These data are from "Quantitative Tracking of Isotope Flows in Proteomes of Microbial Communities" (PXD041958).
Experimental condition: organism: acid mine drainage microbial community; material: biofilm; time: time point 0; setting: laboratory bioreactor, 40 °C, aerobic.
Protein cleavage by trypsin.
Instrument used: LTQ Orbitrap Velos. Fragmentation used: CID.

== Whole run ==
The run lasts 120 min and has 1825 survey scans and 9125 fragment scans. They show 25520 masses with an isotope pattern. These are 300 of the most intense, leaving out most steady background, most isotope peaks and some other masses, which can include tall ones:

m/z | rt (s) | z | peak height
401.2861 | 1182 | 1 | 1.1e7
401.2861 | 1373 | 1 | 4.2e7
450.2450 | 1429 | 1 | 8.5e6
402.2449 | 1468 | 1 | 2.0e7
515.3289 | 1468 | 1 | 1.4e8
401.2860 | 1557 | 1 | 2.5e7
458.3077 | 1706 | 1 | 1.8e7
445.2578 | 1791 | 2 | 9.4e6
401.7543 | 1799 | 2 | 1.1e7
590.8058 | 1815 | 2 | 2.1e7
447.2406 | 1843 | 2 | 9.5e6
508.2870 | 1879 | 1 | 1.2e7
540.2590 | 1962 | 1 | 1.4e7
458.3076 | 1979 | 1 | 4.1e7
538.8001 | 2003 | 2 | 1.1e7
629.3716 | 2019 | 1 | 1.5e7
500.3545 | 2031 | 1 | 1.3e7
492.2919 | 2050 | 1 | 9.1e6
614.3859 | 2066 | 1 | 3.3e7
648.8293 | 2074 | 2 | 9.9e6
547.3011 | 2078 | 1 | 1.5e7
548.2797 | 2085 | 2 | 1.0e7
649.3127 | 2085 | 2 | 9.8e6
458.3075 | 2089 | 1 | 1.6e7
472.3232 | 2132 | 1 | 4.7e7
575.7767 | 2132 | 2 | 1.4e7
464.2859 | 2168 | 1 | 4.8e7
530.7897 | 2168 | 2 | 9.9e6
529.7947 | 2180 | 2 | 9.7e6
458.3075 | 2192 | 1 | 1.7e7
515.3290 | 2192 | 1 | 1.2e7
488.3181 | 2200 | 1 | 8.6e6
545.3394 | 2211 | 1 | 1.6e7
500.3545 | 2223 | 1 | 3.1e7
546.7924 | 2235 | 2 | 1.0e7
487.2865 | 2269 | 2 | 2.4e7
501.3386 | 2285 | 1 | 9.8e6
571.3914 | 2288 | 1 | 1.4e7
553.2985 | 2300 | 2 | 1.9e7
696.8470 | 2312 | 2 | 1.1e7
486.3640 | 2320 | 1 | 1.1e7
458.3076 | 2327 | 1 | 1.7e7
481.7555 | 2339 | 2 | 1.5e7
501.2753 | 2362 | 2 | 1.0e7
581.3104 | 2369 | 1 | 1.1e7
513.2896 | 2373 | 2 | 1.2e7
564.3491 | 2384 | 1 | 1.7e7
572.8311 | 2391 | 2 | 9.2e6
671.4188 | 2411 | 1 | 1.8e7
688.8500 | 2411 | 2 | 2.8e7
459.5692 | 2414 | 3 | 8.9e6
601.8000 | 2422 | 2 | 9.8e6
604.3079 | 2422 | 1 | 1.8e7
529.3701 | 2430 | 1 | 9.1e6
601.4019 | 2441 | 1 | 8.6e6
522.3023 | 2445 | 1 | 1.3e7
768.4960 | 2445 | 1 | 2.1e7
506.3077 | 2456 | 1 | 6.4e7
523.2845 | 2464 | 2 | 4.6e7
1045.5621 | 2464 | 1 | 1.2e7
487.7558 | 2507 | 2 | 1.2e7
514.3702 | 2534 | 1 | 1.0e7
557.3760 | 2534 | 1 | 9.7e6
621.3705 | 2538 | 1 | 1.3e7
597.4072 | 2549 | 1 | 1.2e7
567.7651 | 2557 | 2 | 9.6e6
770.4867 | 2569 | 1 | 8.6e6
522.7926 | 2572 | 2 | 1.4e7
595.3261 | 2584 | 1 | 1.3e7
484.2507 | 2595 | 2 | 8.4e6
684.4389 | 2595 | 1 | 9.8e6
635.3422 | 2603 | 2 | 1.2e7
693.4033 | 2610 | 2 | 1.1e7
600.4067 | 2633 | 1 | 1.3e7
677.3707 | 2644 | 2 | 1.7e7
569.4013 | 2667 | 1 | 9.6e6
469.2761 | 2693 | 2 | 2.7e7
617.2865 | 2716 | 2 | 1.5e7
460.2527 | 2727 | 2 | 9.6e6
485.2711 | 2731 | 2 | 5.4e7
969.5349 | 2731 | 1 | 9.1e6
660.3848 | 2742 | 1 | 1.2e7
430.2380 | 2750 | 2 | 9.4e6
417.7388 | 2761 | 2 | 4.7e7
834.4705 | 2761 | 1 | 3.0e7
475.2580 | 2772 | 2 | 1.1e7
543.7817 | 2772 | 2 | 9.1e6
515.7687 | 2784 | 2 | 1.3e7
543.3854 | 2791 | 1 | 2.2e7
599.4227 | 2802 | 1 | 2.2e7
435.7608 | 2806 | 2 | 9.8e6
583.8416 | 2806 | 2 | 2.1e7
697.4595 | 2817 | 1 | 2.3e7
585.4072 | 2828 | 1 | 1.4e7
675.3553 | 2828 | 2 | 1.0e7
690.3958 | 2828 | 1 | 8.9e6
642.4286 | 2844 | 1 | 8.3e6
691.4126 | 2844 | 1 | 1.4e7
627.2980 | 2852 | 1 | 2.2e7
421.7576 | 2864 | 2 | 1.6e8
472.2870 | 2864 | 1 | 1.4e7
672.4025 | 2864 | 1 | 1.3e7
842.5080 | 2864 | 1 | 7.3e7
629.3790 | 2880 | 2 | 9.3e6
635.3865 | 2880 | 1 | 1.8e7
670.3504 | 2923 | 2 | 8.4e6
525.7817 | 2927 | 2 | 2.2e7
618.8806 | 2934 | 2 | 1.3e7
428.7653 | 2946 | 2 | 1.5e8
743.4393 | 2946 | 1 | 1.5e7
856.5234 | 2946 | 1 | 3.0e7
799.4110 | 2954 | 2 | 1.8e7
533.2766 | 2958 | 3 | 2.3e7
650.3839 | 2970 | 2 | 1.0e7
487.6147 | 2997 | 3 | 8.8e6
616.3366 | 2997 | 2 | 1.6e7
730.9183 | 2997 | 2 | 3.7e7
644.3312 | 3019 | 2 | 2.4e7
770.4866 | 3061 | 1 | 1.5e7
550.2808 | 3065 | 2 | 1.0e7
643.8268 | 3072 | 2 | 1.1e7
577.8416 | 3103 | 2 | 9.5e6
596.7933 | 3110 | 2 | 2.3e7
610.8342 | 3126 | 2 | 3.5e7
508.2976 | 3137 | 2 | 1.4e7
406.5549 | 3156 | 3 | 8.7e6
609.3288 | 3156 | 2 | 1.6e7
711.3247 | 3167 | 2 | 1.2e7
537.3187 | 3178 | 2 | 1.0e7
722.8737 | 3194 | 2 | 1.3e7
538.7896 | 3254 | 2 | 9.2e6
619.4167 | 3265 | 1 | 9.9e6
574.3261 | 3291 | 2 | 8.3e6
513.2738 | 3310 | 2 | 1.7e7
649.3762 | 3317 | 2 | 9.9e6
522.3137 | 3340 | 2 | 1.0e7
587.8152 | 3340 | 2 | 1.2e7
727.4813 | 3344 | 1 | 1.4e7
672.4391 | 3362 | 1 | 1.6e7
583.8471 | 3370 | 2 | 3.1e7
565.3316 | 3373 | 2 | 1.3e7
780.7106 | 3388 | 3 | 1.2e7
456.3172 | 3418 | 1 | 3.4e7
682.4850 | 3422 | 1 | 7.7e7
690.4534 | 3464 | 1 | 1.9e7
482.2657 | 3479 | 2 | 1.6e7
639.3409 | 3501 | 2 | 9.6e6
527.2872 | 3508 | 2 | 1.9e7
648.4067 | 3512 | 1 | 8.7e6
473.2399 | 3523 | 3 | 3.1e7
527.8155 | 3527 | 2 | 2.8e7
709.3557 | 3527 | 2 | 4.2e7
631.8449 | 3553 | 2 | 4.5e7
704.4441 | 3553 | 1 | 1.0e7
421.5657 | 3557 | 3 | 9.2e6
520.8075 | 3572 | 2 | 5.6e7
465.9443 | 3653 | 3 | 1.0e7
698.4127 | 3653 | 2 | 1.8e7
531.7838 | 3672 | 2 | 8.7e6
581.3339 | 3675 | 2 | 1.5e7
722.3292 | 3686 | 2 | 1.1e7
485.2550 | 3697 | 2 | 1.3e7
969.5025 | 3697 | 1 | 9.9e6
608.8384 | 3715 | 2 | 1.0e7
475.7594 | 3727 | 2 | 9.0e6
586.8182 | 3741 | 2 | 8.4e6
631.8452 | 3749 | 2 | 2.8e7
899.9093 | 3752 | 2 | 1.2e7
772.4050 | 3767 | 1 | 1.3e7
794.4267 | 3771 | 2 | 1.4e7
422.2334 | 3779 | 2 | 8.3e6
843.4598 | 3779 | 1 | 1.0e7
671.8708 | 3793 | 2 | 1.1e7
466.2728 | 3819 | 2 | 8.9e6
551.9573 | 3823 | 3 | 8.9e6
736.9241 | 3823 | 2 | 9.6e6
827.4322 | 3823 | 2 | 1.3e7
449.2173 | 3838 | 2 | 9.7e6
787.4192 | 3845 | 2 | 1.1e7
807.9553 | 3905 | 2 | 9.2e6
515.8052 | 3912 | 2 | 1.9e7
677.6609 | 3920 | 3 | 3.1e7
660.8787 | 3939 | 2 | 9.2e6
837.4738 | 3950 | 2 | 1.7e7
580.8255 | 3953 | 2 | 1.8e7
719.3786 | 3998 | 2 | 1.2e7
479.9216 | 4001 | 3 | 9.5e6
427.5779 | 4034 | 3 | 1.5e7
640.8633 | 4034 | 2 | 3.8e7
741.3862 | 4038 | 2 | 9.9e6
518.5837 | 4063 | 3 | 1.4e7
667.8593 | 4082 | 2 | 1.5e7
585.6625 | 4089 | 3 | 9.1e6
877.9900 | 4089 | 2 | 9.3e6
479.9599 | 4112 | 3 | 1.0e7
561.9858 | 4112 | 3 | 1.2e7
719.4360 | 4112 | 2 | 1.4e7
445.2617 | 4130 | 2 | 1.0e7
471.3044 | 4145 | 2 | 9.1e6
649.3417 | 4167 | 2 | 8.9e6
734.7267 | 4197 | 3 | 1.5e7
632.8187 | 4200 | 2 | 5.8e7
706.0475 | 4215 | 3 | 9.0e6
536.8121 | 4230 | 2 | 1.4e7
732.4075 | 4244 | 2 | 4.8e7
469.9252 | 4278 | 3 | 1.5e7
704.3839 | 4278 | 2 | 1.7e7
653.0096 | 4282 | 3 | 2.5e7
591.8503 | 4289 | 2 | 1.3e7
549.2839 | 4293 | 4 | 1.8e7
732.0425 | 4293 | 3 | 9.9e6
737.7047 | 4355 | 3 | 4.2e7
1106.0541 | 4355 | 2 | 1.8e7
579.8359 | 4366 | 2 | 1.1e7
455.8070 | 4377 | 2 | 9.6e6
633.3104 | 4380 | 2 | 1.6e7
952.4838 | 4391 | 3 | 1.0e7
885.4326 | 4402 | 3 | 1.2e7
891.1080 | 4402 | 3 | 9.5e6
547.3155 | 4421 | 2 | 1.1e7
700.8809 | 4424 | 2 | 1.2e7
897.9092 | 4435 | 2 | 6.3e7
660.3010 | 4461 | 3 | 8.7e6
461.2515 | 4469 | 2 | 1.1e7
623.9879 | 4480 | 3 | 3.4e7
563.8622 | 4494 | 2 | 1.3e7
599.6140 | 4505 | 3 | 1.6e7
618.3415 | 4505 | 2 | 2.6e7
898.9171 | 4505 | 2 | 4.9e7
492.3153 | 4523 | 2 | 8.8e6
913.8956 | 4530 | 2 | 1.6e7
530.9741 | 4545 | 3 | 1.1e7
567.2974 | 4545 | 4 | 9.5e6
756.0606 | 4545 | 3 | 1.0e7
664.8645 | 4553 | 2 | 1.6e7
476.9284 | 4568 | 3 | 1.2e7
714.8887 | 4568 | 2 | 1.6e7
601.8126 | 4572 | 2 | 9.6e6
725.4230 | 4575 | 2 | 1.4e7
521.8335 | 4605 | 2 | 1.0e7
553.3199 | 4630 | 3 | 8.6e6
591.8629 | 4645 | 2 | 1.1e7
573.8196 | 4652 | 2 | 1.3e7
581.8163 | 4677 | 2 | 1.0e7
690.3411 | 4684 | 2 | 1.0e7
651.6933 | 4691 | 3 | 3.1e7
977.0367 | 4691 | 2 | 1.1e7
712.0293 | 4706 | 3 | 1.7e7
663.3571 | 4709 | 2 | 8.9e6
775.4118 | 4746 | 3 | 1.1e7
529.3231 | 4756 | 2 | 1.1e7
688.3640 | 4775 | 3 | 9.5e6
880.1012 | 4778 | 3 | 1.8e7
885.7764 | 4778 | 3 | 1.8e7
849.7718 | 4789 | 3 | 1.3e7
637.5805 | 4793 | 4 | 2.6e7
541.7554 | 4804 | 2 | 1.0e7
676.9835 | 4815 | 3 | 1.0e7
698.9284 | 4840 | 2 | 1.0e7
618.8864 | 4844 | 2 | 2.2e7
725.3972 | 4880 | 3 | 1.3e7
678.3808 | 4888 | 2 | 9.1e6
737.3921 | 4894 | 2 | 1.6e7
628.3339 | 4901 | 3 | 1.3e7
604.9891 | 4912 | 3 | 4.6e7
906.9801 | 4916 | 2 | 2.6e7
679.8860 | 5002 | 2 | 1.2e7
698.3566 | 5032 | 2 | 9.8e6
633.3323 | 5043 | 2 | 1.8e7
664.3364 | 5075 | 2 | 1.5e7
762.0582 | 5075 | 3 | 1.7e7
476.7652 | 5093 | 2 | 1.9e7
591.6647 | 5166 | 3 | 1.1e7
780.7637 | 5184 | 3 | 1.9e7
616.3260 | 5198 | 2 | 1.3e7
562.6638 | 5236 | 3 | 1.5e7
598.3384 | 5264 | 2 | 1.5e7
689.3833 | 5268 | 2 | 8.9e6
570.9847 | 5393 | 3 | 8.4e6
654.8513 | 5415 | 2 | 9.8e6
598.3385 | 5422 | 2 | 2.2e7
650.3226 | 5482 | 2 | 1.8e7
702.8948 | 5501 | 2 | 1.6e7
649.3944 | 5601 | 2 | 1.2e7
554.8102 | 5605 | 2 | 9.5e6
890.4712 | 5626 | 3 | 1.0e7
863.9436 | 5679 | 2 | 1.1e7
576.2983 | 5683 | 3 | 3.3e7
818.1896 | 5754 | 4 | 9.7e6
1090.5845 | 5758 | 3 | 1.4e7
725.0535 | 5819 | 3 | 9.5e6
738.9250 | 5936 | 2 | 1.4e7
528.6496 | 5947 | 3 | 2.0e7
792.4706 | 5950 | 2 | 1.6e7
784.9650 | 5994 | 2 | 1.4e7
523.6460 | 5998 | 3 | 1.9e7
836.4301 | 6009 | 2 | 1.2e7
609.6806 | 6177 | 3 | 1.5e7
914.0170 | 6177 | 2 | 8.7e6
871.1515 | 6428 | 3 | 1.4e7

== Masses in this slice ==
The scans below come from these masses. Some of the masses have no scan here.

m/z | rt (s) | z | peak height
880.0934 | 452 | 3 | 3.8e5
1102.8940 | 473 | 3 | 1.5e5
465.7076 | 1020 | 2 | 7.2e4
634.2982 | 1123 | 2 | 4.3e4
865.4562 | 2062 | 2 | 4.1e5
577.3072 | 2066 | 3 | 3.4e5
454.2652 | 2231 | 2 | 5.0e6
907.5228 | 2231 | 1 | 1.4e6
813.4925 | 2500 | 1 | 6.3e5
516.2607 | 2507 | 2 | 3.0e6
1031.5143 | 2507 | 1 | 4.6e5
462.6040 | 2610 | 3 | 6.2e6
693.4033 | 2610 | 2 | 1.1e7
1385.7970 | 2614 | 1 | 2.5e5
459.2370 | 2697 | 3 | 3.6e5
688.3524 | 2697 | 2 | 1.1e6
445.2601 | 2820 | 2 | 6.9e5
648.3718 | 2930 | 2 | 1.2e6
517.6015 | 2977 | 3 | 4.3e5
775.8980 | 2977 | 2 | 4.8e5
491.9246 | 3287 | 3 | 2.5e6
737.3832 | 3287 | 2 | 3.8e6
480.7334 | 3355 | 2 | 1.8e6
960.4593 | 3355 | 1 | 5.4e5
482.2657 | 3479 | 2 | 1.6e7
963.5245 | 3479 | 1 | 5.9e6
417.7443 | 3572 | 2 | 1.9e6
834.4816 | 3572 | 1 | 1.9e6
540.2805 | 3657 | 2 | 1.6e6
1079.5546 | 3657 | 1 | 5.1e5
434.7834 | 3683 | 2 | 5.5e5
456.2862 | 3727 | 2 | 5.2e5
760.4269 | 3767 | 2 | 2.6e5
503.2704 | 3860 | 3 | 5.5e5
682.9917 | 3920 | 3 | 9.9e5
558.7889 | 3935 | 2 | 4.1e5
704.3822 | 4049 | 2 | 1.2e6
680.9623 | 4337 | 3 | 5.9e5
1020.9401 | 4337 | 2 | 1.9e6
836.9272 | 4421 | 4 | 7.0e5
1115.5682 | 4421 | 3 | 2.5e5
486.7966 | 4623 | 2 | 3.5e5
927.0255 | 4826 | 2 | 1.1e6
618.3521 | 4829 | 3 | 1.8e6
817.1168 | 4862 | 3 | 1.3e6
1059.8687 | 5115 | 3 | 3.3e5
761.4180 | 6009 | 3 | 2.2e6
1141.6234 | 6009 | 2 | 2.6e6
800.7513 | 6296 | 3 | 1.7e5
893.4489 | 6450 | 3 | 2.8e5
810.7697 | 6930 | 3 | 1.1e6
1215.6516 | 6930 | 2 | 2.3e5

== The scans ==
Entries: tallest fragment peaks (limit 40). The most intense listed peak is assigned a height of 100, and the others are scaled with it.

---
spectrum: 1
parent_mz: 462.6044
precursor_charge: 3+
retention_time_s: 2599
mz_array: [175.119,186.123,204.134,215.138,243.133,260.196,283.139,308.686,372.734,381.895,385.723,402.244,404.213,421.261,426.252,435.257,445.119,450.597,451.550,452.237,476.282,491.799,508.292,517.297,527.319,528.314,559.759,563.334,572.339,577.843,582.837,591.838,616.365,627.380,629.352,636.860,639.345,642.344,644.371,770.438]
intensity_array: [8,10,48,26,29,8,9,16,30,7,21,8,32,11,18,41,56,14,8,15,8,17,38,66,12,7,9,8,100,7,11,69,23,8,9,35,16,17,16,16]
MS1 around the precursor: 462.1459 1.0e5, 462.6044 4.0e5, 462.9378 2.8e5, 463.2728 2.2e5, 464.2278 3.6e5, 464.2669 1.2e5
Marked peaks: 186.123 (y2-H2O); 204.134 (y2); 215.138 (a2); 243.133 (b2); 308.686 (y6++); 372.734 (y7++); 381.895 (y11+++); 385.723 (b7++); 404.213 (y4); 426.252 (b8-H2O++); 435.257 (b8++); 491.799 (b9++); 508.292 (y10++); 517.297 (y5); 527.319 (b5); 563.334 (y11-H2O++); 572.339 (y11++); 582.837 (b11-H2O++); 591.838 (b11++); 616.365 (y6); 636.860 (y12++); 642.344 (b6); 770.438 (b7)
Potential peptides:
1. IEKGVDKVLAEGK 99%

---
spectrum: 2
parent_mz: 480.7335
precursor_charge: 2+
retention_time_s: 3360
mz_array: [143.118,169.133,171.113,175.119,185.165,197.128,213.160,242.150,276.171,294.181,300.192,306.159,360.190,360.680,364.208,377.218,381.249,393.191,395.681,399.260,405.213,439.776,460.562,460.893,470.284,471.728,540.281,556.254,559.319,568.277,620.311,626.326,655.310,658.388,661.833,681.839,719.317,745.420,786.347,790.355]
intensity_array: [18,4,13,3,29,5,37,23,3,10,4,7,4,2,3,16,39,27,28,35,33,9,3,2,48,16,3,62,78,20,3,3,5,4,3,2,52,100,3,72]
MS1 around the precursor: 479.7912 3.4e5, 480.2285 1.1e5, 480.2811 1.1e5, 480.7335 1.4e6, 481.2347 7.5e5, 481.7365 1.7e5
Marked peaks: 143.118 (a2); 171.113 (b2); 175.119 (y1); 242.150 (b3); 306.159 (y2); 377.218 (a4); 393.191 (y3); 395.681 (y6++); 405.213 (b4); 471.728 (prec-H2O++); 540.281 (a5); 556.254 (y4); 568.277 (b5); 655.310 (b6); 719.317 (y5); 786.347 (b7); 790.355 (y6)
Potential peptides:
1. GLAYYSMR 99%

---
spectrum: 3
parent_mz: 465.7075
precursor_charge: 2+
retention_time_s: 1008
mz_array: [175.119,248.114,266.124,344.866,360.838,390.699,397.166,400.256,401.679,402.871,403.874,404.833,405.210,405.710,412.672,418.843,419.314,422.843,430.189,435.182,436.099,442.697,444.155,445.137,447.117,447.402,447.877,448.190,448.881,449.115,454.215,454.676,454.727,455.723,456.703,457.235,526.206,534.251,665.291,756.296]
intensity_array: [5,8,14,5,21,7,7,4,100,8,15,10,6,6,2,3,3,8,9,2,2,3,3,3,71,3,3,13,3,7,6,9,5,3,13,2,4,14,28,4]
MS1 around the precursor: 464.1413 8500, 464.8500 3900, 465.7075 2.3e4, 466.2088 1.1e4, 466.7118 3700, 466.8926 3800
Marked peaks: 175.119 (y1); 248.114 (b3-H2O); 266.124 (b3); 397.166 (b4); 401.679 (y6++); 405.210 (y3); 430.189 (y7++); 456.703 (prec-H2O++); 526.206 (b5); 534.251 (y4); 665.291 (y5); 756.296 (b7)
Potential peptides:
1. AGHMETER 99%

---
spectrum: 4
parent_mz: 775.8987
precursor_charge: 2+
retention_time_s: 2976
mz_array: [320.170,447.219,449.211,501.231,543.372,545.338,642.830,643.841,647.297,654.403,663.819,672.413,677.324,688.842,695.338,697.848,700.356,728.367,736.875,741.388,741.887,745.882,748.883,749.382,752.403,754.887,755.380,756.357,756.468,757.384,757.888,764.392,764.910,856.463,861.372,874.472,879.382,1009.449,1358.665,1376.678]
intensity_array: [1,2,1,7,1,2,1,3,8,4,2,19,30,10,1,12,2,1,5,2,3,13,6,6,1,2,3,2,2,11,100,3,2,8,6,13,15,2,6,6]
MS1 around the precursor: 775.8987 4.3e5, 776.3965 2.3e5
Marked peaks: 320.170 (b2); 449.211 (b3); 543.372 (y4); 654.403 (y5-H2O); 672.413 (y5); 677.324 (b5); 688.842 (b11++); 856.463 (y7-H2O); 861.372 (b7-H2O); 874.472 (y7); 879.382 (b7); 1358.665 (b11-H2O); 1376.678 (b11)
Potential peptides:
1. YRELDSDEVLRR 99%

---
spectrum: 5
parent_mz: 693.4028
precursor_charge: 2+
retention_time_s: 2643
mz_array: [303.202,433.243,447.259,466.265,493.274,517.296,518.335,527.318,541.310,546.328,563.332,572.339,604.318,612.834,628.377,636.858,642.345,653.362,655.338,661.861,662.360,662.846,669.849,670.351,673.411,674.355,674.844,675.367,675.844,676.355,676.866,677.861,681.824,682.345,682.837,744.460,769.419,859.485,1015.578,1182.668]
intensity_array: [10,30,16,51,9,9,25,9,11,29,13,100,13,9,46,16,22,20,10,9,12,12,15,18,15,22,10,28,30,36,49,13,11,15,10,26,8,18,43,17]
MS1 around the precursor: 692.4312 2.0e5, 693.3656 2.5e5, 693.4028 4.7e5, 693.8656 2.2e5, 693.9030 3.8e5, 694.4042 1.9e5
Same neutral mass as scan 1, in a different charge state. Shared peaks include scan 1's b5, b6, y5, y11++ and y12++.
Marked peaks: 517.296 (y5); 527.318 (b5); 563.332 (y11-H2O++); 572.339 (y11++); 636.858 (y12++); 642.345 (b6); 744.460 (y7); 859.485 (y8); 1015.578 (y10); 1182.668 (b11)
Potential peptides:
1. IEKGVDKVLAEGK 99%

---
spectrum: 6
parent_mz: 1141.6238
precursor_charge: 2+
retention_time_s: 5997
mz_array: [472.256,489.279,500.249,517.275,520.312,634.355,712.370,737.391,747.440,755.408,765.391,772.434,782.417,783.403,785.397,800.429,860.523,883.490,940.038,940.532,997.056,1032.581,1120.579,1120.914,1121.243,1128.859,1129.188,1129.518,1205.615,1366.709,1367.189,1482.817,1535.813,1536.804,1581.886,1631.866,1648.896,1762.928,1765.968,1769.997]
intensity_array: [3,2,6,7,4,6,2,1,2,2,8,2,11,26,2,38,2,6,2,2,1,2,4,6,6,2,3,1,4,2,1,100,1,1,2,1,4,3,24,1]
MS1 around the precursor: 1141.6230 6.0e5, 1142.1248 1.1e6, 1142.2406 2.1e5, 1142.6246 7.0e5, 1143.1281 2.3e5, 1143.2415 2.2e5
Marked peaks: 489.279 (a5); 500.249 (b5-NH3); 517.275 (b5); 520.312 (y4); 634.355 (y5); 747.440 (y6); 772.434 (a8); 782.417 (b8-H2O); 783.403 (b8-NH3); 800.429 (b8); 860.523 (y7); 883.490 (y16++); 940.038 (y17++); 940.532 (y17++ isotope); 997.056 (y18++); 1032.581 (y19++); 1482.817 (y13); 1535.813 (b15); 1536.804 (b15 isotope); 1581.886 (y14); 1631.866 (b16-NH3); 1648.896 (b16); 1762.928 (b17); 1765.968 (y16)
Potential peptides:
1. FAANLPSVPPDELALLNPYLK 99%

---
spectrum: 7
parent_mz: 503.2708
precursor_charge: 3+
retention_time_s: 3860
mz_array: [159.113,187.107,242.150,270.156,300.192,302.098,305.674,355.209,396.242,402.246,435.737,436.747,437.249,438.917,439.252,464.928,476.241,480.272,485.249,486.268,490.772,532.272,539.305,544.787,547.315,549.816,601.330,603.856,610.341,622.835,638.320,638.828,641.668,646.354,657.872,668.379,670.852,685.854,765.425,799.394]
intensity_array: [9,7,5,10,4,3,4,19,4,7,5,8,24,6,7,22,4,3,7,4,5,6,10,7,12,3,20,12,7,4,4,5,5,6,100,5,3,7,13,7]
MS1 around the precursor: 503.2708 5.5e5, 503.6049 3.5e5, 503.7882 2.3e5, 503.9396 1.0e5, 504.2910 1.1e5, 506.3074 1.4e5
Marked peaks: 270.156 (y4++); 302.098 (b3); 305.674 (y5++); 355.209 (y6++); 402.246 (y3); 464.928 (y12+++); 485.249 (b9++); 490.772 (y8++); 539.305 (y4); 547.315 (y9++); 603.856 (y10++); 610.341 (y5); 668.379 (y11++); 799.394 (b7)
Potential peptides:
1. N[+0.9840]GEIIRDVAHNIR 98%

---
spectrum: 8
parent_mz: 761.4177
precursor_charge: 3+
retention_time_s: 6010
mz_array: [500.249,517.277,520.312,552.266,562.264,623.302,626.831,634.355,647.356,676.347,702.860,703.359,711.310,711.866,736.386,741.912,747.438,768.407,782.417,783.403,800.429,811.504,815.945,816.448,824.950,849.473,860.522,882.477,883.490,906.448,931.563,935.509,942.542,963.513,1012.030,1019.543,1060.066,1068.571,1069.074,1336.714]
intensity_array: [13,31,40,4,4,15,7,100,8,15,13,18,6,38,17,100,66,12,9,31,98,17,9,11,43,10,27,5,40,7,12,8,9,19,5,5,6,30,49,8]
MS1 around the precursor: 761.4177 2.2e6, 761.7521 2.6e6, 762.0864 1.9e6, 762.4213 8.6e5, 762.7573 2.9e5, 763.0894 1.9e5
Same neutral mass as scan 6, in a different charge state and at about the same time. Shared peaks include scan 6's b5, b8, y4, y5, y6, y7 and y16++.
Marked peaks: 500.249 (b5-NH3); 517.277 (b5); 520.312 (y4); 552.266 (PPDEL internal); 623.302 (PPDELA internal); 634.355 (y5); 741.912 (y13++); 747.438 (y6); 782.417 (b8-H2O); 783.403 (b8-NH3); 800.429 (b8); 860.522 (y7); 883.490 (y16++); 931.563 (y8)
Potential peptides:
1. FAANLPSVPPDELALLNPYLK 90%

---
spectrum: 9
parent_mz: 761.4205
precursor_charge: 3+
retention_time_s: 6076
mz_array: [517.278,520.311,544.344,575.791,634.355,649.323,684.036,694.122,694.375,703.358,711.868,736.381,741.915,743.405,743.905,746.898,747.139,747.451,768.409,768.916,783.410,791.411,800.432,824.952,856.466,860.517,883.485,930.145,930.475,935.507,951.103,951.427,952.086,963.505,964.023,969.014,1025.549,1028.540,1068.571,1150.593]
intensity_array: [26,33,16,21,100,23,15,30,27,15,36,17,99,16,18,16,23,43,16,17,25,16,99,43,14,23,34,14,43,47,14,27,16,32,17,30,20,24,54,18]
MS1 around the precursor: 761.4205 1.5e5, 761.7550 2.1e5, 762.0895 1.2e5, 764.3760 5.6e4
Same neutral mass as scan 6, in a different charge state. Shared peaks include scan 6's b5, b8, y4, y5, y6, y7 and y16++.
Marked peaks: 517.278 (b5); 520.311 (y4); 634.355 (y5); 741.915 (y13++); 747.451 (y6); 783.410 (b8-NH3); 800.432 (b8); 860.517 (y7); 883.485 (y16++)
Potential peptides:
1. FAANLPSVPPDELALLNPYLK 90%

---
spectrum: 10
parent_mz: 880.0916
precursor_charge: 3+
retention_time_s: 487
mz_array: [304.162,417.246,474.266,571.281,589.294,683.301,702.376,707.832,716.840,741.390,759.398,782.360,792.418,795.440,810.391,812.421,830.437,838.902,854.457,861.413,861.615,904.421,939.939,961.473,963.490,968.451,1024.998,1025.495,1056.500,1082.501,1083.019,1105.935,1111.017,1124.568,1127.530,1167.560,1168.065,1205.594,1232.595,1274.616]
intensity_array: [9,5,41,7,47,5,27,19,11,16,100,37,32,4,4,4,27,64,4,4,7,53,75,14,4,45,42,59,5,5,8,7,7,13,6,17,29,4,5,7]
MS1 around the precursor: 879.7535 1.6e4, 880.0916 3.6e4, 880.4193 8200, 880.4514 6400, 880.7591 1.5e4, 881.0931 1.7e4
Marked peaks: 304.162 (y2); 417.246 (y3); 474.266 (y4); 571.281 (y5-H2O); 589.294 (y5); 683.301 (b7); 702.376 (y6); 741.390 (y7-H2O); 759.398 (y7); 812.421 (y8-H2O); 830.437 (y8); 961.473 (y9); 1056.500 (b10); 1127.530 (b11); 1205.594 (y11); 1274.616 (b12)
Potential peptides:
1. TPDPSANPYLAFSAMLMAGLDGIER isolated at M+1 99%

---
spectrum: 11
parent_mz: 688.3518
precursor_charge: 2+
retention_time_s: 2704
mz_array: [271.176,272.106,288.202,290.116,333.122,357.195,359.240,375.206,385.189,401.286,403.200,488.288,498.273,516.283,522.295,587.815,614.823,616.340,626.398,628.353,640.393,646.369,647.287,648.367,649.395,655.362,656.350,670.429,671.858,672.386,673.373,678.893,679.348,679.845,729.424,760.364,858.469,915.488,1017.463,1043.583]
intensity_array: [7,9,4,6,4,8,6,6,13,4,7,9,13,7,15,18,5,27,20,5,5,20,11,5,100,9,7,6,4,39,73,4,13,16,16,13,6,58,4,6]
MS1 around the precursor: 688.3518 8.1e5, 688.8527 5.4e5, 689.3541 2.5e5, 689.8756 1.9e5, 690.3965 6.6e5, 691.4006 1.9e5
Marked peaks: 271.176 (y2-NH3); 288.202 (y2); 333.122 (b3); 359.240 (y3); 522.295 (y10++); 587.815 (y11++); 616.340 (y6); 679.348 (prec-H2O++); 679.845 (prec-NH3++); 729.424 (y7); 760.364 (b7); 858.469 (y8); 915.488 (y9); 1017.463 (b10); 1043.583 (y10)
Potential peptides:
1. SNMKGEIGAEAIR 99%

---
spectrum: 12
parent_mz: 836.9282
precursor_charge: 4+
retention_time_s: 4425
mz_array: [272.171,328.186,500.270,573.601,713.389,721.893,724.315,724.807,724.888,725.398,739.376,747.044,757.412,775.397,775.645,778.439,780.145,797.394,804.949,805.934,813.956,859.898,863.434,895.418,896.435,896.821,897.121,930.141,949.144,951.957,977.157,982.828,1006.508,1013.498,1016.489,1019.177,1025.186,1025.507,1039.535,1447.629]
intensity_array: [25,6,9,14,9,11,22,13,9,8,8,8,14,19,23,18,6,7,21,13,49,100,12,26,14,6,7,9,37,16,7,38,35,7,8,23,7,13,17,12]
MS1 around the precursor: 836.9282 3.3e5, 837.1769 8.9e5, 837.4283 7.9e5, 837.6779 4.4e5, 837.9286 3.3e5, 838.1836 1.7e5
Marked peaks: 272.171 (y2); 328.186 (b3); 500.270 (b5); 573.601 (y17+++); 713.389 (b16-NH3++); 721.893 (b16++); 757.412 (b8); 778.439 (b17++); 804.949 (b18-H2O++); 813.956 (b18++); 859.898 (y17++); 863.434 (y27+++); 895.418 (y18++); 930.141 (y29+++); 949.144 (y30+++); 951.957 (y19++); 982.828 (y31+++); 1006.508 (y32+++); 1016.489 (y10-NH3); 1025.186 (b33+++); 1039.535 (y33+++)
Potential peptides:
1. LDVATGTVTTVAGKGALAPGMDDGIGGAASFRDPR 90%

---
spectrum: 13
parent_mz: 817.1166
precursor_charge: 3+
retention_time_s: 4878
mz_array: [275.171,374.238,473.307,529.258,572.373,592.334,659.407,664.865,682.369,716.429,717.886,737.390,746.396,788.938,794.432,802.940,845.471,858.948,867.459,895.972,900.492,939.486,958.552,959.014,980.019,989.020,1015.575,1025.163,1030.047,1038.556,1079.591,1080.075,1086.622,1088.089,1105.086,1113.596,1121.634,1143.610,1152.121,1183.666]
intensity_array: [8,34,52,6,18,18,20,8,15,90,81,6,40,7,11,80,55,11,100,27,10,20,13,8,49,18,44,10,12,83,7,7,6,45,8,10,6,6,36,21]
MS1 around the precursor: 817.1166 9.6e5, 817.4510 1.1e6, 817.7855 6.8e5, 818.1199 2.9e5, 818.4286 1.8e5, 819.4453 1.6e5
Marked peaks: 275.171 (y2); 374.238 (y3); 473.307 (y4); 572.373 (y5); 659.407 (y6); 664.865 (y13++); 682.369 (b12++); 716.429 (y7); 717.886 (b13++); 737.390 (b14-H2O++); 746.396 (b14++); 794.432 (b15-NH3++); 802.940 (b15++); 845.471 (y8); 858.948 (b16-NH3++); 867.459 (b16++); 895.972 (b17++); 939.486 (b18++); 958.552 (y9); 980.019 (b19-H2O++); 989.020 (b19++); 1015.575 (y10); 1030.047 (b20-NH3++); 1038.556 (b20++); 1086.622 (y11); 1088.089 (b21++); 1121.634 (b10); 1143.610 (b22-NH3++); 1152.121 (b22++)
Potential peptides:
1. ALEEPLRQIAQNAGLEGSVVVQK 99%

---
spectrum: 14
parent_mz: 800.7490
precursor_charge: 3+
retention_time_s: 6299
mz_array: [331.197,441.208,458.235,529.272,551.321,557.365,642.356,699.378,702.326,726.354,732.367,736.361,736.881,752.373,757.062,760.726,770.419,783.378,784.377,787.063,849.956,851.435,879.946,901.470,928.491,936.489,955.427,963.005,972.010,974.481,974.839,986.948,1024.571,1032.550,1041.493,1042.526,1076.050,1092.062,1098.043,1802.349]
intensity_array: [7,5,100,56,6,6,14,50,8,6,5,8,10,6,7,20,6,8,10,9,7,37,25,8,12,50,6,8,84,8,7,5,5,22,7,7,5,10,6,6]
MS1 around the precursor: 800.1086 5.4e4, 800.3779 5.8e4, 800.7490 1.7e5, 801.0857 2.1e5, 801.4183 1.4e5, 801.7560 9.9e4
Marked peaks: 441.208 (y4-NH3); 458.235 (y4); 529.272 (y5); 642.356 (y6); 699.378 (y7); 702.326 (b7); 736.881 (y14++); 849.956 (y16++); 928.491 (b9); 1042.526 (b10)
Potential peptides:
1. LQ[+0.9840]SGDTVLLNEAFNVVGLAPGER 80%
2. something unlisted 20%

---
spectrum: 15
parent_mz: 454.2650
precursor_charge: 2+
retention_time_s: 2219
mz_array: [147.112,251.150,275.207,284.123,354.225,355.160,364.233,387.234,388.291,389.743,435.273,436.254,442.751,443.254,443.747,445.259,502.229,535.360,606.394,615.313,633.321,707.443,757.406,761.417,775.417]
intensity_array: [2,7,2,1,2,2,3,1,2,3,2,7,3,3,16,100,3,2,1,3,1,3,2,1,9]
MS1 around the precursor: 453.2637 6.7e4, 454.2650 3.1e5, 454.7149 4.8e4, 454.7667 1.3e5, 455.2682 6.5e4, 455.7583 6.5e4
Marked peaks: 147.112 (y1); 275.207 (y2); 284.123 (b3-H2O); 354.225 (y6++); 355.160 (b4-H2O); 388.291 (y3); 389.743 (y7++); 445.259 (prec-H2O++); 502.229 (b5-H2O); 535.360 (y4); 606.394 (y5); 615.313 (b6-H2O); 633.321 (b6); 707.443 (y6); 761.417 (b7)
Potential peptides:
1. Q[+0.9840]ATAFIKK 99%

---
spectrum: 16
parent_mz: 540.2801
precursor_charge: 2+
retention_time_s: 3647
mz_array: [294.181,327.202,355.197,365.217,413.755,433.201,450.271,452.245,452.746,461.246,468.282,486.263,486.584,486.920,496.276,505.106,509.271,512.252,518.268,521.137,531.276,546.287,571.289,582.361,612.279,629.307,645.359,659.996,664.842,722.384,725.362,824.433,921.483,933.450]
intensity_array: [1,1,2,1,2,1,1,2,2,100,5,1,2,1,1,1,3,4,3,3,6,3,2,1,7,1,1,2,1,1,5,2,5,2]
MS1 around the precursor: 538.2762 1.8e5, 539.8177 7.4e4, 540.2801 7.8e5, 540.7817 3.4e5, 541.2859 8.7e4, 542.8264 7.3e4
Marked peaks: 294.181 (y2); 327.202 (a4); 355.197 (b4); 365.217 (y3); 450.271 (b5-H2O); 452.245 (y4); 461.246 (y9++); 468.282 (b5); 509.271 (y5); 531.276 (prec-H2O++); 571.289 (b6); 612.279 (y6); 725.362 (y7); 824.433 (y8); 921.483 (y9); 933.450 (b10)
Potential peptides:
1. GTPVLCGSAFK 99%

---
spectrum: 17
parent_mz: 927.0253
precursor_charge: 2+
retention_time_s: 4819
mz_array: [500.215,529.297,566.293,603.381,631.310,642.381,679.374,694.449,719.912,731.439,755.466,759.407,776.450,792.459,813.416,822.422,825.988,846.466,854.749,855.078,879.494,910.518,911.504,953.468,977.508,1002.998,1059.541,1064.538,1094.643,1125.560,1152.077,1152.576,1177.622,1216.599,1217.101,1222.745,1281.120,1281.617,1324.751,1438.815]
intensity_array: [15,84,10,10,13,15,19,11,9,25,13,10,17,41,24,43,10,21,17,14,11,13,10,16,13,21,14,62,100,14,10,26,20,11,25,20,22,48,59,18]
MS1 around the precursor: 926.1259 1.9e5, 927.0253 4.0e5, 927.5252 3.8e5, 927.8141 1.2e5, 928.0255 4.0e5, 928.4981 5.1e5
Marked peaks: 529.297 (y5); 631.310 (b6); 642.381 (y6); 719.912 (y13++); 755.466 (y7); 759.407 (b7); 776.450 (y14++); 825.988 (y15++); 1094.643 (y10); 1222.745 (y11); 1324.751 (b12); 1438.815 (y13)
Potential peptides:
1. MAVISEKPLELLPGVEK 99%

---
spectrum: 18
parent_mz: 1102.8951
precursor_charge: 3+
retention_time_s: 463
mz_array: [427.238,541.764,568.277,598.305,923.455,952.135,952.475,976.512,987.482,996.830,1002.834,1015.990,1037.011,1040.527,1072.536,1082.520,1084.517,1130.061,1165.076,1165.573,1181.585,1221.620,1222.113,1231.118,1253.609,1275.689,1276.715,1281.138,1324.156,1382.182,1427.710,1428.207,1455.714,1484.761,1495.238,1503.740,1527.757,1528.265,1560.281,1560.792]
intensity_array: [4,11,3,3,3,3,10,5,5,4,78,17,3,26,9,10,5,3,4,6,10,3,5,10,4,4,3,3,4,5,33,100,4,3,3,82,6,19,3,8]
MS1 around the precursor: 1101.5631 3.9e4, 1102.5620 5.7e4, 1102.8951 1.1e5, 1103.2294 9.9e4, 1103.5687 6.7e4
Marked peaks: 541.764 (y10++); 598.305 (y11++); 923.455 (y17++); 987.482 (y18++); 1002.834 (y28+++); 1015.990 (y19++); 1040.527 (y29+++); 1072.536 (y20++); 1082.520 (y10); 1181.585 (y22++); 1222.113 (y23-H2O++); 1231.118 (y23++); 1275.689 (b12); 1324.156 (y25++); 1495.238 (y28-NH3++); 1503.740 (y28++); 1560.281 (y29++); 1560.792 (y29++ isotope)
Potential peptides:
1. SVIPFDSVVFAIGQTIDSSFIPSEHDSVVGR isolated at M+1 90%

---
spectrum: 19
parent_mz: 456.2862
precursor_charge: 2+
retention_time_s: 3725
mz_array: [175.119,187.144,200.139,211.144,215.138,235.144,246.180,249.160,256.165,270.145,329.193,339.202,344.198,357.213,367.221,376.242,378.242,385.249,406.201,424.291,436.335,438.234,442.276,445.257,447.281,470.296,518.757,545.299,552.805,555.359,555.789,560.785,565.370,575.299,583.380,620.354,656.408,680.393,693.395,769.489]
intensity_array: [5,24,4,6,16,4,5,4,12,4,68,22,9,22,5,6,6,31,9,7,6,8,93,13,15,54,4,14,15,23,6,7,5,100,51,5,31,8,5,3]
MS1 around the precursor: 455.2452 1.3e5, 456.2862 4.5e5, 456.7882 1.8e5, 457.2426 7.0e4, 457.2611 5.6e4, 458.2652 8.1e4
Marked peaks: 175.119 (y1); 187.144 (IT-CO internal); 211.144 (LP internal); 215.138 (IT internal); 256.165 (b3); 329.193 (y3); 339.202 (b4-H2O); 357.213 (b4); 376.242 (y7-H2O++); 385.249 (y7++); 442.276 (y4); 447.281 (prec-H2O++); 470.296 (b5); 555.359 (y5); 565.370 (b6-H2O); 583.380 (b6); 656.408 (y6); 769.489 (y7)
Potential peptides:
1. AAITLLPGR 99%

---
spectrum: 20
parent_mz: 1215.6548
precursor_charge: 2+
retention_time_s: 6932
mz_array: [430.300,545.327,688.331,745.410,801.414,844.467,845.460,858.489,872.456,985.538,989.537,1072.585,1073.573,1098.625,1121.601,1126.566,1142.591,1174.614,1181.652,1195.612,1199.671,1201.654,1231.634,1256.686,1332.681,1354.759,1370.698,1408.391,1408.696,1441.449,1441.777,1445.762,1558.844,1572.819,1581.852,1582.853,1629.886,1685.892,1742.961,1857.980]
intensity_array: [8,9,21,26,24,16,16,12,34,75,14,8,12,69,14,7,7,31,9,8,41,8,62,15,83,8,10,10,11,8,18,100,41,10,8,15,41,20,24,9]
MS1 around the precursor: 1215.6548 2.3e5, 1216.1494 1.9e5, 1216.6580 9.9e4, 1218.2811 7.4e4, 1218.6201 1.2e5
Marked peaks: 430.300 (y4); 545.327 (y5); 688.331 (b6); 745.410 (y7); 801.414 (b7); 858.489 (y8); 872.456 (b8); 985.538 (b9); 989.537 (y9); 1098.625 (b10); 1142.591 (b22++); 1174.614 (y11); 1181.652 (b11-H2O); 1199.671 (b11); 1231.634 (y12); 1256.686 (b12); 1332.681 (y13); 1441.777 (b14); 1445.762 (y14); 1558.844 (y15); 1572.819 (b15); 1629.886 (y16); 1685.892 (b16); 1742.961 (y17); 1857.980 (y18)
Potential peptides:
1. KAMLEDIAILTGGQMIAEDLGLK 99%

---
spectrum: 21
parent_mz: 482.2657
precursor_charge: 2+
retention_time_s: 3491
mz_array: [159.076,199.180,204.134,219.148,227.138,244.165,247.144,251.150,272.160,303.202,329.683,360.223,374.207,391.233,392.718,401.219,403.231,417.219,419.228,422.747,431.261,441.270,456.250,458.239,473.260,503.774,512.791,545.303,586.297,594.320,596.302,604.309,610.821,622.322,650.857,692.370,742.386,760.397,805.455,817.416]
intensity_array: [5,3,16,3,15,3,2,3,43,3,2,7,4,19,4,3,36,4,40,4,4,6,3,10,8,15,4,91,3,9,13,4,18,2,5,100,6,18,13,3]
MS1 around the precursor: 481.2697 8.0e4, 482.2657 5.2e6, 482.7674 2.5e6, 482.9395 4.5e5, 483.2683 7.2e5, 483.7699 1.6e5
Marked peaks: 159.076 (b2); 204.134 (y2); 244.165 (a3); 272.160 (b3); 303.202 (y3); 360.223 (y4); 391.233 (a4); 401.219 (b4-H2O); 403.231 (y9++); 419.228 (b4); 431.261 (y5); 458.239 (b5-H2O); 473.260 (prec-H2O++); 545.303 (y7); 586.297 (b7-H2O); 604.309 (b7); 692.370 (y8); 742.386 (b9-H2O); 760.397 (b9); 805.455 (y9); 817.416 (b10)
Potential peptides:
1. TGLFGGAGVGK 99%

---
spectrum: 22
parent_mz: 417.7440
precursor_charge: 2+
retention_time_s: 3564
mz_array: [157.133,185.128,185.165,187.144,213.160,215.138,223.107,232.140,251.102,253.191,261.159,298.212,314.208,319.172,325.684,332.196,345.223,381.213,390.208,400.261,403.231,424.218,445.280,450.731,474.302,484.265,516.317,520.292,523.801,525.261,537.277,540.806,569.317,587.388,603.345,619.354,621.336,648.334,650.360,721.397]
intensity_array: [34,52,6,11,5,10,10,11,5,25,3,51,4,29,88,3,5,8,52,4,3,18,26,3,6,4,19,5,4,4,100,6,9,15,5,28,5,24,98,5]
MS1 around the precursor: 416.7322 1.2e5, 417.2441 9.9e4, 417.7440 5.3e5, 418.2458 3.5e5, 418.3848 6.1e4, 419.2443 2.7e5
Marked peaks: 157.133 (a2); 185.128 (b2); 232.140 (y2); 261.159 (IF internal); 298.212 (b3); 319.172 (y3); 325.684 (y6++); 332.196 (AIF internal); 390.208 (y4); 403.231 (AIFA internal); 445.280 (b4); 516.317 (b5); 537.277 (y5); 603.345 (b6); 650.360 (y6); 721.397 (y7)
Potential peptides:
1. LAIFASGR 99%

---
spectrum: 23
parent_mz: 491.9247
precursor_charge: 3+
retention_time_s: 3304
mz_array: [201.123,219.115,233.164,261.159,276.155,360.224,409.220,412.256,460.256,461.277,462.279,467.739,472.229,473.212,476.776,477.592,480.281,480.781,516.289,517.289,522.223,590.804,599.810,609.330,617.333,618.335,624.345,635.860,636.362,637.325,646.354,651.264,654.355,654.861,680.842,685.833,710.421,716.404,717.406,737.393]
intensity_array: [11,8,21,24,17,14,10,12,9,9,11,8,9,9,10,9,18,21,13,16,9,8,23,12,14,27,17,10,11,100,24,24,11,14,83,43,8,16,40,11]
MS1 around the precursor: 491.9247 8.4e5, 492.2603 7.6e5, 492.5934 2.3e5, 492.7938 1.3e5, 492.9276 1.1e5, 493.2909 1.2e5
Marked peaks: 201.123 (b2); 276.155 (y2); 412.256 (b9++); 476.776 (b10++); 522.223 (y4); 590.804 (b12-H2O++); 599.810 (b12++); 637.325 (y12++); 651.264 (y5); 680.842 (y13++); 710.421 (b8)
Potential peptides:
1. LSGKPGLGIEMDEK 99%

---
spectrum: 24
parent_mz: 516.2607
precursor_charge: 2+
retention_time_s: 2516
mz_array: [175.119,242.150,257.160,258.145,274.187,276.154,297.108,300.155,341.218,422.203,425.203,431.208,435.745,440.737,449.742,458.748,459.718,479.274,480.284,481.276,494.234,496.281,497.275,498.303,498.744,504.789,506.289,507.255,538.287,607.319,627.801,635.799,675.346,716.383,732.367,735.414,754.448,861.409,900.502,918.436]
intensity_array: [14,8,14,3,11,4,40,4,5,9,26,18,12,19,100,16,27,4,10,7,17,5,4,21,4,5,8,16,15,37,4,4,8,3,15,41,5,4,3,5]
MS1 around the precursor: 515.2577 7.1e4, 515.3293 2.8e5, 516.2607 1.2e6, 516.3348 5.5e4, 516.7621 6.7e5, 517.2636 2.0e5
Marked peaks: 297.108 (y2); 300.155 (b3); 422.203 (y7-H2O++); 425.203 (y3); 431.208 (y7++); 440.737 (b8-H2O++); 449.742 (b8++); 459.718 (y8++); 494.234 (b5); 507.255 (prec-H2O++); 538.287 (y4); 607.319 (b6); 675.346 (y5); 732.367 (y6); 735.414 (b7); 861.409 (y7); 918.436 (y8)
Potential peptides:
1. LGEGHIKYD 99%

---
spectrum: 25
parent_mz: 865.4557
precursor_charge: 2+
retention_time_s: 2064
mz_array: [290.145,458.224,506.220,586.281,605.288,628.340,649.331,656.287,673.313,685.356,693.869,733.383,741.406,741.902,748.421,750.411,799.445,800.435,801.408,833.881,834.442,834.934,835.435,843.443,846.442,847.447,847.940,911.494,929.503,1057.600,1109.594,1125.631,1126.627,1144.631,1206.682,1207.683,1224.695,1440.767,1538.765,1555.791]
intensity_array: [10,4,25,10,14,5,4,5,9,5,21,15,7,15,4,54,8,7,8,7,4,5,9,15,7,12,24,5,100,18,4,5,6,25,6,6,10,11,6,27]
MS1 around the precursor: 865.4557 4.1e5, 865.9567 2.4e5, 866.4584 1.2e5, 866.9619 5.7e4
Marked peaks: 290.145 (y2); 458.224 (b4); 506.220 (y4); 586.281 (b5); 605.288 (y5); 628.340 (y11-NH3++); 656.287 (b6-NH3); 673.313 (b6); 685.356 (y12-NH3++); 693.869 (y12++); 733.383 (y6); 741.406 (y13-H2O++); 741.902 (y13-NH3++); 750.411 (y13++); 801.408 (b7); 911.494 (y8-H2O); 929.503 (y8); 1057.600 (y9); 1125.631 (b10); 1126.627 (y10-H2O); 1144.631 (y10); 1206.682 (b11-H2O); 1207.683 (b11-H2O isotope); 1224.695 (b11); 1440.767 (b13); 1538.765 (b14-NH3); 1555.791 (b14)
Potential peptides:
1. TEINQSKPVKVSEDR 99%

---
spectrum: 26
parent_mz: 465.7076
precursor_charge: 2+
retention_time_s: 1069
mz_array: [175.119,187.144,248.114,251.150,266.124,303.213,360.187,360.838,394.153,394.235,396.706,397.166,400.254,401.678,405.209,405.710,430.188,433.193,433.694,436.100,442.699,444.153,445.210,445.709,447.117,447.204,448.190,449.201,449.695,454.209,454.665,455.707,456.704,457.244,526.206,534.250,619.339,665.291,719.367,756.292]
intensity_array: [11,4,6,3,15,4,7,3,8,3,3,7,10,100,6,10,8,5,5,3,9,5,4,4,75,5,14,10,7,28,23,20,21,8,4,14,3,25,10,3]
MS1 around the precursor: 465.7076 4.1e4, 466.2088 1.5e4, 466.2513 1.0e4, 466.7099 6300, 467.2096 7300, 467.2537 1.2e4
The same precursor as scan 3. Shared peaks include scan 3's b5, b7, y1, y3, y4, y5, y6++ and y7++.
Marked peaks: 175.119 (y1); 248.114 (b3-H2O); 266.124 (b3); 397.166 (b4); 401.678 (y6++); 405.209 (y3); 430.188 (y7++); 456.704 (prec-H2O++); 526.206 (b5); 534.250 (y4); 665.291 (y5); 756.292 (b7)
Potential peptides:
1. AGHMETER 99%

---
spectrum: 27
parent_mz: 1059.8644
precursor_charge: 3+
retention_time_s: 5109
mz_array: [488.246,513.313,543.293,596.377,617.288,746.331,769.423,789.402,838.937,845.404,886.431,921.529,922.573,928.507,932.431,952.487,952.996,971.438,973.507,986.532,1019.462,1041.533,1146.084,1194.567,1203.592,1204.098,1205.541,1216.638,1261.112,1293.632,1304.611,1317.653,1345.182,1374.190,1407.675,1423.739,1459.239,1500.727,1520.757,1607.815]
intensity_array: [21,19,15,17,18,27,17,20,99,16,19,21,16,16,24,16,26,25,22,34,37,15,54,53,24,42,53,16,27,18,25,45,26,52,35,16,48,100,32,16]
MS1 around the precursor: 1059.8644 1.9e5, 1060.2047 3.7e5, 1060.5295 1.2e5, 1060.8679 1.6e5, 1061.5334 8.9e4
Marked peaks: 488.246 (y4); 543.293 (b5); 617.288 (y5); 746.331 (y6); 789.402 (b14++); 838.937 (b15++); 845.404 (y7); 886.431 (b8); 932.431 (y8); 986.532 (b18++); 1019.462 (y9); 1146.084 (y20++); 1203.592 (y21++); 1204.098 (y21++ isotope); 1205.541 (y10); 1261.112 (y22++); 1304.611 (y11); 1317.653 (y23++); 1345.182 (b24++); 1374.190 (y24++); 1423.739 (y25++); 1459.239 (y26++); 1500.727 (y13)
Potential peptides:
1. MQAVILDDPLEHSKVPVVWSSVEEPQ[+0.9840]SR isolated at M+1 90%

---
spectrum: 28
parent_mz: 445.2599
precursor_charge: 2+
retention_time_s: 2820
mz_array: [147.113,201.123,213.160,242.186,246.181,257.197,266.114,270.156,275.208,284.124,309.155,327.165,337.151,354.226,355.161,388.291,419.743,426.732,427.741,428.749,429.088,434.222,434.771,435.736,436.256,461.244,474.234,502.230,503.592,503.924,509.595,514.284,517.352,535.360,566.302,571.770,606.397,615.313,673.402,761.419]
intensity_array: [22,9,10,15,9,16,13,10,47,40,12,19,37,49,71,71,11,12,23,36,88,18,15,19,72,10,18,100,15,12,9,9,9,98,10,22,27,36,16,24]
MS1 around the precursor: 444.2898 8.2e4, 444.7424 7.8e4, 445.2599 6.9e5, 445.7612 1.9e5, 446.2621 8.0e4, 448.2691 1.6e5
Relative to scan 15, this peptide measures about 18.01 Da lighter. Shared peaks include that scan's y1, y2, y3, y4, y5 and y6++. Moved by the same mass: scan 15's b6 to 615.313.
Marked peaks: 147.113 (y1); 242.186 (IK internal); 257.197 (y2-H2O); 266.114 (b3-H2O); 275.208 (y2); 284.124 (b3); 327.165 (a4); 337.151 (b4-H2O); 354.226 (y6++); 355.161 (b4); 388.291 (y3); 436.256 (prec-H2O++); 474.234 (a5); 502.230 (b5); 517.352 (y4-H2O); 535.360 (y4); 606.397 (y5); 615.313 (b6)
Potential peptides:
1. [-17.0265]-QATAFIKK 99%

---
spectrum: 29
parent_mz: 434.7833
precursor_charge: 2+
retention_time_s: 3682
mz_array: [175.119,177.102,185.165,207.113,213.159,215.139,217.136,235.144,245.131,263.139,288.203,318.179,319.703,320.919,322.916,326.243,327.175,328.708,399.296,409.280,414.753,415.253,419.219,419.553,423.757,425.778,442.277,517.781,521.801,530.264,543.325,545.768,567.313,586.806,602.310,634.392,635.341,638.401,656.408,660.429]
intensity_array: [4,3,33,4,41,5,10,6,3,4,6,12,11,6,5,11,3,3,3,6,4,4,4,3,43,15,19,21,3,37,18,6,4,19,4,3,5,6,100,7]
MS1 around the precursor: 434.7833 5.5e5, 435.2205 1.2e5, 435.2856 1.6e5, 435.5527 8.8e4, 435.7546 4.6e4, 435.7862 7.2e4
Marked peaks: 175.119 (y1); 185.165 (a2); 213.159 (b2); 215.139 (LT internal); 319.703 (y6-H2O++); 326.243 (b3); 328.708 (y6++); 409.280 (b4-H2O); 425.778 (prec-H2O++); 442.277 (y4); 543.325 (y5); 638.401 (y6-H2O); 656.408 (y6)
Potential peptides:
1. IVLTPLGR 65%
2. something unlisted 35%

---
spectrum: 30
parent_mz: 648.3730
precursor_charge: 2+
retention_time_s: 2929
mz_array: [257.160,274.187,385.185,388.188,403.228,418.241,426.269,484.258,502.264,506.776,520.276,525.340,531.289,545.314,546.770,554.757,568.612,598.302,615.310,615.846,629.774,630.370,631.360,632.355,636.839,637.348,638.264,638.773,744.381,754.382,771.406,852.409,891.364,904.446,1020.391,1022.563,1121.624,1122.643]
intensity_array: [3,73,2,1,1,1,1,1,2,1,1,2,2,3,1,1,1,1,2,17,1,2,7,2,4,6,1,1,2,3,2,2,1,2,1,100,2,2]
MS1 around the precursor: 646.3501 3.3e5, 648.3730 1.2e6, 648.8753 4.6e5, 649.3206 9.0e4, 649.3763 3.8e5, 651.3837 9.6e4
Marked peaks: 257.160 (y2-NH3); 274.187 (y2); 426.269 (b4); 484.258 (y8-NH3++); 525.340 (b5); 545.314 (y4); 754.382 (y6-NH3); 771.406 (y6); 1022.563 (b9); 1121.624 (b10)
Potential peptides:
1. IVVNVPERDVR 55%
2. something unlisted 45%

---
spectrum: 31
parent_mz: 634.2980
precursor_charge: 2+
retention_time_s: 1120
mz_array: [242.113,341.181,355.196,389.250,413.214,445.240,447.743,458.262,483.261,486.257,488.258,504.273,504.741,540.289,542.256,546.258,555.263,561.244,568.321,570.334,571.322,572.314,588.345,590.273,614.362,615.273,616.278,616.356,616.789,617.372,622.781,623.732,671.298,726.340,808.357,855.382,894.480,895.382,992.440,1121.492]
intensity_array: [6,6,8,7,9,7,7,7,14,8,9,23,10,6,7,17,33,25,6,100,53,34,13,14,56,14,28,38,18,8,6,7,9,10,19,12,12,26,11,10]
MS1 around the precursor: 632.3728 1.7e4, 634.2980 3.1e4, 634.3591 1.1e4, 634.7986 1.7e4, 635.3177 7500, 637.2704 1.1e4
Marked peaks: 242.113 (b3-H2O); 355.196 (b4-H2O); 413.214 (y3); 504.741 (y8++); 542.256 (y4); 546.258 (y9-H2O++); 555.263 (y9++); 561.244 (b10++); 671.298 (y5); 726.340 (b7); 808.357 (y6); 855.382 (b8); 895.382 (y7); 992.440 (b9); 1121.492 (b10)
Potential peptides:
1. SATLSHEEHEK 99%

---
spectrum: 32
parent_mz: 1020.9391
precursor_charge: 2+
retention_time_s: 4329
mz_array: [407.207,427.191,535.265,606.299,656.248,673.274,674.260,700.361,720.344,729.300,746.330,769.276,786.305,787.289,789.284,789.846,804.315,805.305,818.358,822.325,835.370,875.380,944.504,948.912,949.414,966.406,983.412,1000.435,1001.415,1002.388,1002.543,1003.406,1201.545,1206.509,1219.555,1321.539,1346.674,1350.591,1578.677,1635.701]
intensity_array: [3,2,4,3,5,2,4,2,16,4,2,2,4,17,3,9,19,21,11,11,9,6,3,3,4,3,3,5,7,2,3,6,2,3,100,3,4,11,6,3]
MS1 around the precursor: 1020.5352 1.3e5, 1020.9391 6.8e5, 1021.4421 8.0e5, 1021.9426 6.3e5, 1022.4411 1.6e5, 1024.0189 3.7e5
Marked peaks: 407.207 (y3); 535.265 (y4); 606.299 (y5); 673.274 (b7-H2O); 674.260 (b7-NH3); 720.344 (y6); 789.846 (y14++); 804.315 (b8-H2O); 805.305 (b8-NH3); 818.358 (y15++); 822.325 (b8); 835.370 (y7); 875.380 (y16++); 948.912 (y17++); 949.414 (y17++ isotope); 966.406 (y8); 983.412 (y18-H2O++); 1000.435 (b10-H2O); 1001.415 (b10-NH3); 1201.545 (y11-H2O); 1206.509 (b12); 1219.555 (y11); 1321.539 (b13); 1350.591 (y12); 1578.677 (y14); 1635.701 (y15)
Potential peptides:
1. GSFNGPMMPVGMDNAQMTR 99%

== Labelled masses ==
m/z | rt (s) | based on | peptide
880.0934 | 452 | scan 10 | TPDPSANPYLAFSAMLMAGLDGIER isolated at M+1
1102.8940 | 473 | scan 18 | SVIPFDSVVFAIGQTIDSSFIPSEHDSVVGR isolated at M+1
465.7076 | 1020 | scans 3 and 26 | AGHMETER
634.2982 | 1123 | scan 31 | SATLSHEEHEK
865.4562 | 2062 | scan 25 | TEINQSKPVKVSEDR
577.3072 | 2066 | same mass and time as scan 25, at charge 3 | TEINQSKPVKVSEDR
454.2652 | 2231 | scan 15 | Q[+0.9840]ATAFIKK
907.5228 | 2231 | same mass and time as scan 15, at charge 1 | Q[+0.9840]ATAFIKK
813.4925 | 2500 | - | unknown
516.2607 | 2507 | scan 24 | LGEGHIKYD
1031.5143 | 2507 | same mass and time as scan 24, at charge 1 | LGEGHIKYD
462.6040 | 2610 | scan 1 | IEKGVDKVLAEGK
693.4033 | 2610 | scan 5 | IEKGVDKVLAEGK
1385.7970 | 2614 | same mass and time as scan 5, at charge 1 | IEKGVDKVLAEGK
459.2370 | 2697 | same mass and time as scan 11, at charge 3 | SNMKGEIGAEAIR
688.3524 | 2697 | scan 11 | SNMKGEIGAEAIR
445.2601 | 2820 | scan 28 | [-17.0265]-QATAFIKK
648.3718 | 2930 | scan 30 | IVVNVPERDVR (uncertain)
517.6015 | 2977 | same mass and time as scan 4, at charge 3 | YRELDSDEVLRR
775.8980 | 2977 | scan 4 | YRELDSDEVLRR
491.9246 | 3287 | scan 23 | LSGKPGLGIEMDEK
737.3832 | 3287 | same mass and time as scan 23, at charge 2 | LSGKPGLGIEMDEK
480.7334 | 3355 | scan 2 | GLAYYSMR
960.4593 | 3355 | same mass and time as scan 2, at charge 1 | GLAYYSMR
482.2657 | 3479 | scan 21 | TGLFGGAGVGK
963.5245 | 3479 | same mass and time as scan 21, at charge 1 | TGLFGGAGVGK
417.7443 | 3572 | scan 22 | LAIFASGR
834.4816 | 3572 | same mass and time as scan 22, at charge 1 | LAIFASGR
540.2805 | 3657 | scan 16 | GTPVLCGSAFK
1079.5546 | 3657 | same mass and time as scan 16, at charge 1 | GTPVLCGSAFK
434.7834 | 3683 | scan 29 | IVLTPLGR (uncertain)
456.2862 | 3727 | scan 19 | AAITLLPGR
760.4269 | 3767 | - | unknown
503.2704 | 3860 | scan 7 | N[+0.9840]GEIIRDVAHNIR
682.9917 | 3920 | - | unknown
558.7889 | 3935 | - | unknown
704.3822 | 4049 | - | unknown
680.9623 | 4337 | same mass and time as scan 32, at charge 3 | GSFNGPMMPVGMDNAQMTR
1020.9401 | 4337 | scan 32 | GSFNGPMMPVGMDNAQMTR
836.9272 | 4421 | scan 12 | LDVATGTVTTVAGKGALAPGMDDGIGGAASFRDPR
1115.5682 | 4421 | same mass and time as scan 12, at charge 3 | LDVATGTVTTVAGKGALAPGMDDGIGGAASFRDPR
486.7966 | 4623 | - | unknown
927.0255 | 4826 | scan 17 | MAVISEKPLELLPGVEK
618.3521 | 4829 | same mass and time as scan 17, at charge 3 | MAVISEKPLELLPGVEK
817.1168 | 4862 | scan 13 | ALEEPLRQIAQNAGLEGSVVVQK
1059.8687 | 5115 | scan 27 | MQAVILDDPLEHSKVPVVWSSVEEPQ[+0.9840]SR isolated at M+1
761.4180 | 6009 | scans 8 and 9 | FAANLPSVPPDELALLNPYLK
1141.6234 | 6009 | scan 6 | FAANLPSVPPDELALLNPYLK
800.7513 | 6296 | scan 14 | LQ[+0.9840]SGDTVLLNEAFNVVGLAPGER (uncertain)
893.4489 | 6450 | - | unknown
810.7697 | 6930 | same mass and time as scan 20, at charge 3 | KAMLEDIAILTGGQMIAEDLGLK
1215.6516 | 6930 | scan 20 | KAMLEDIAILTGGQMIAEDLGLK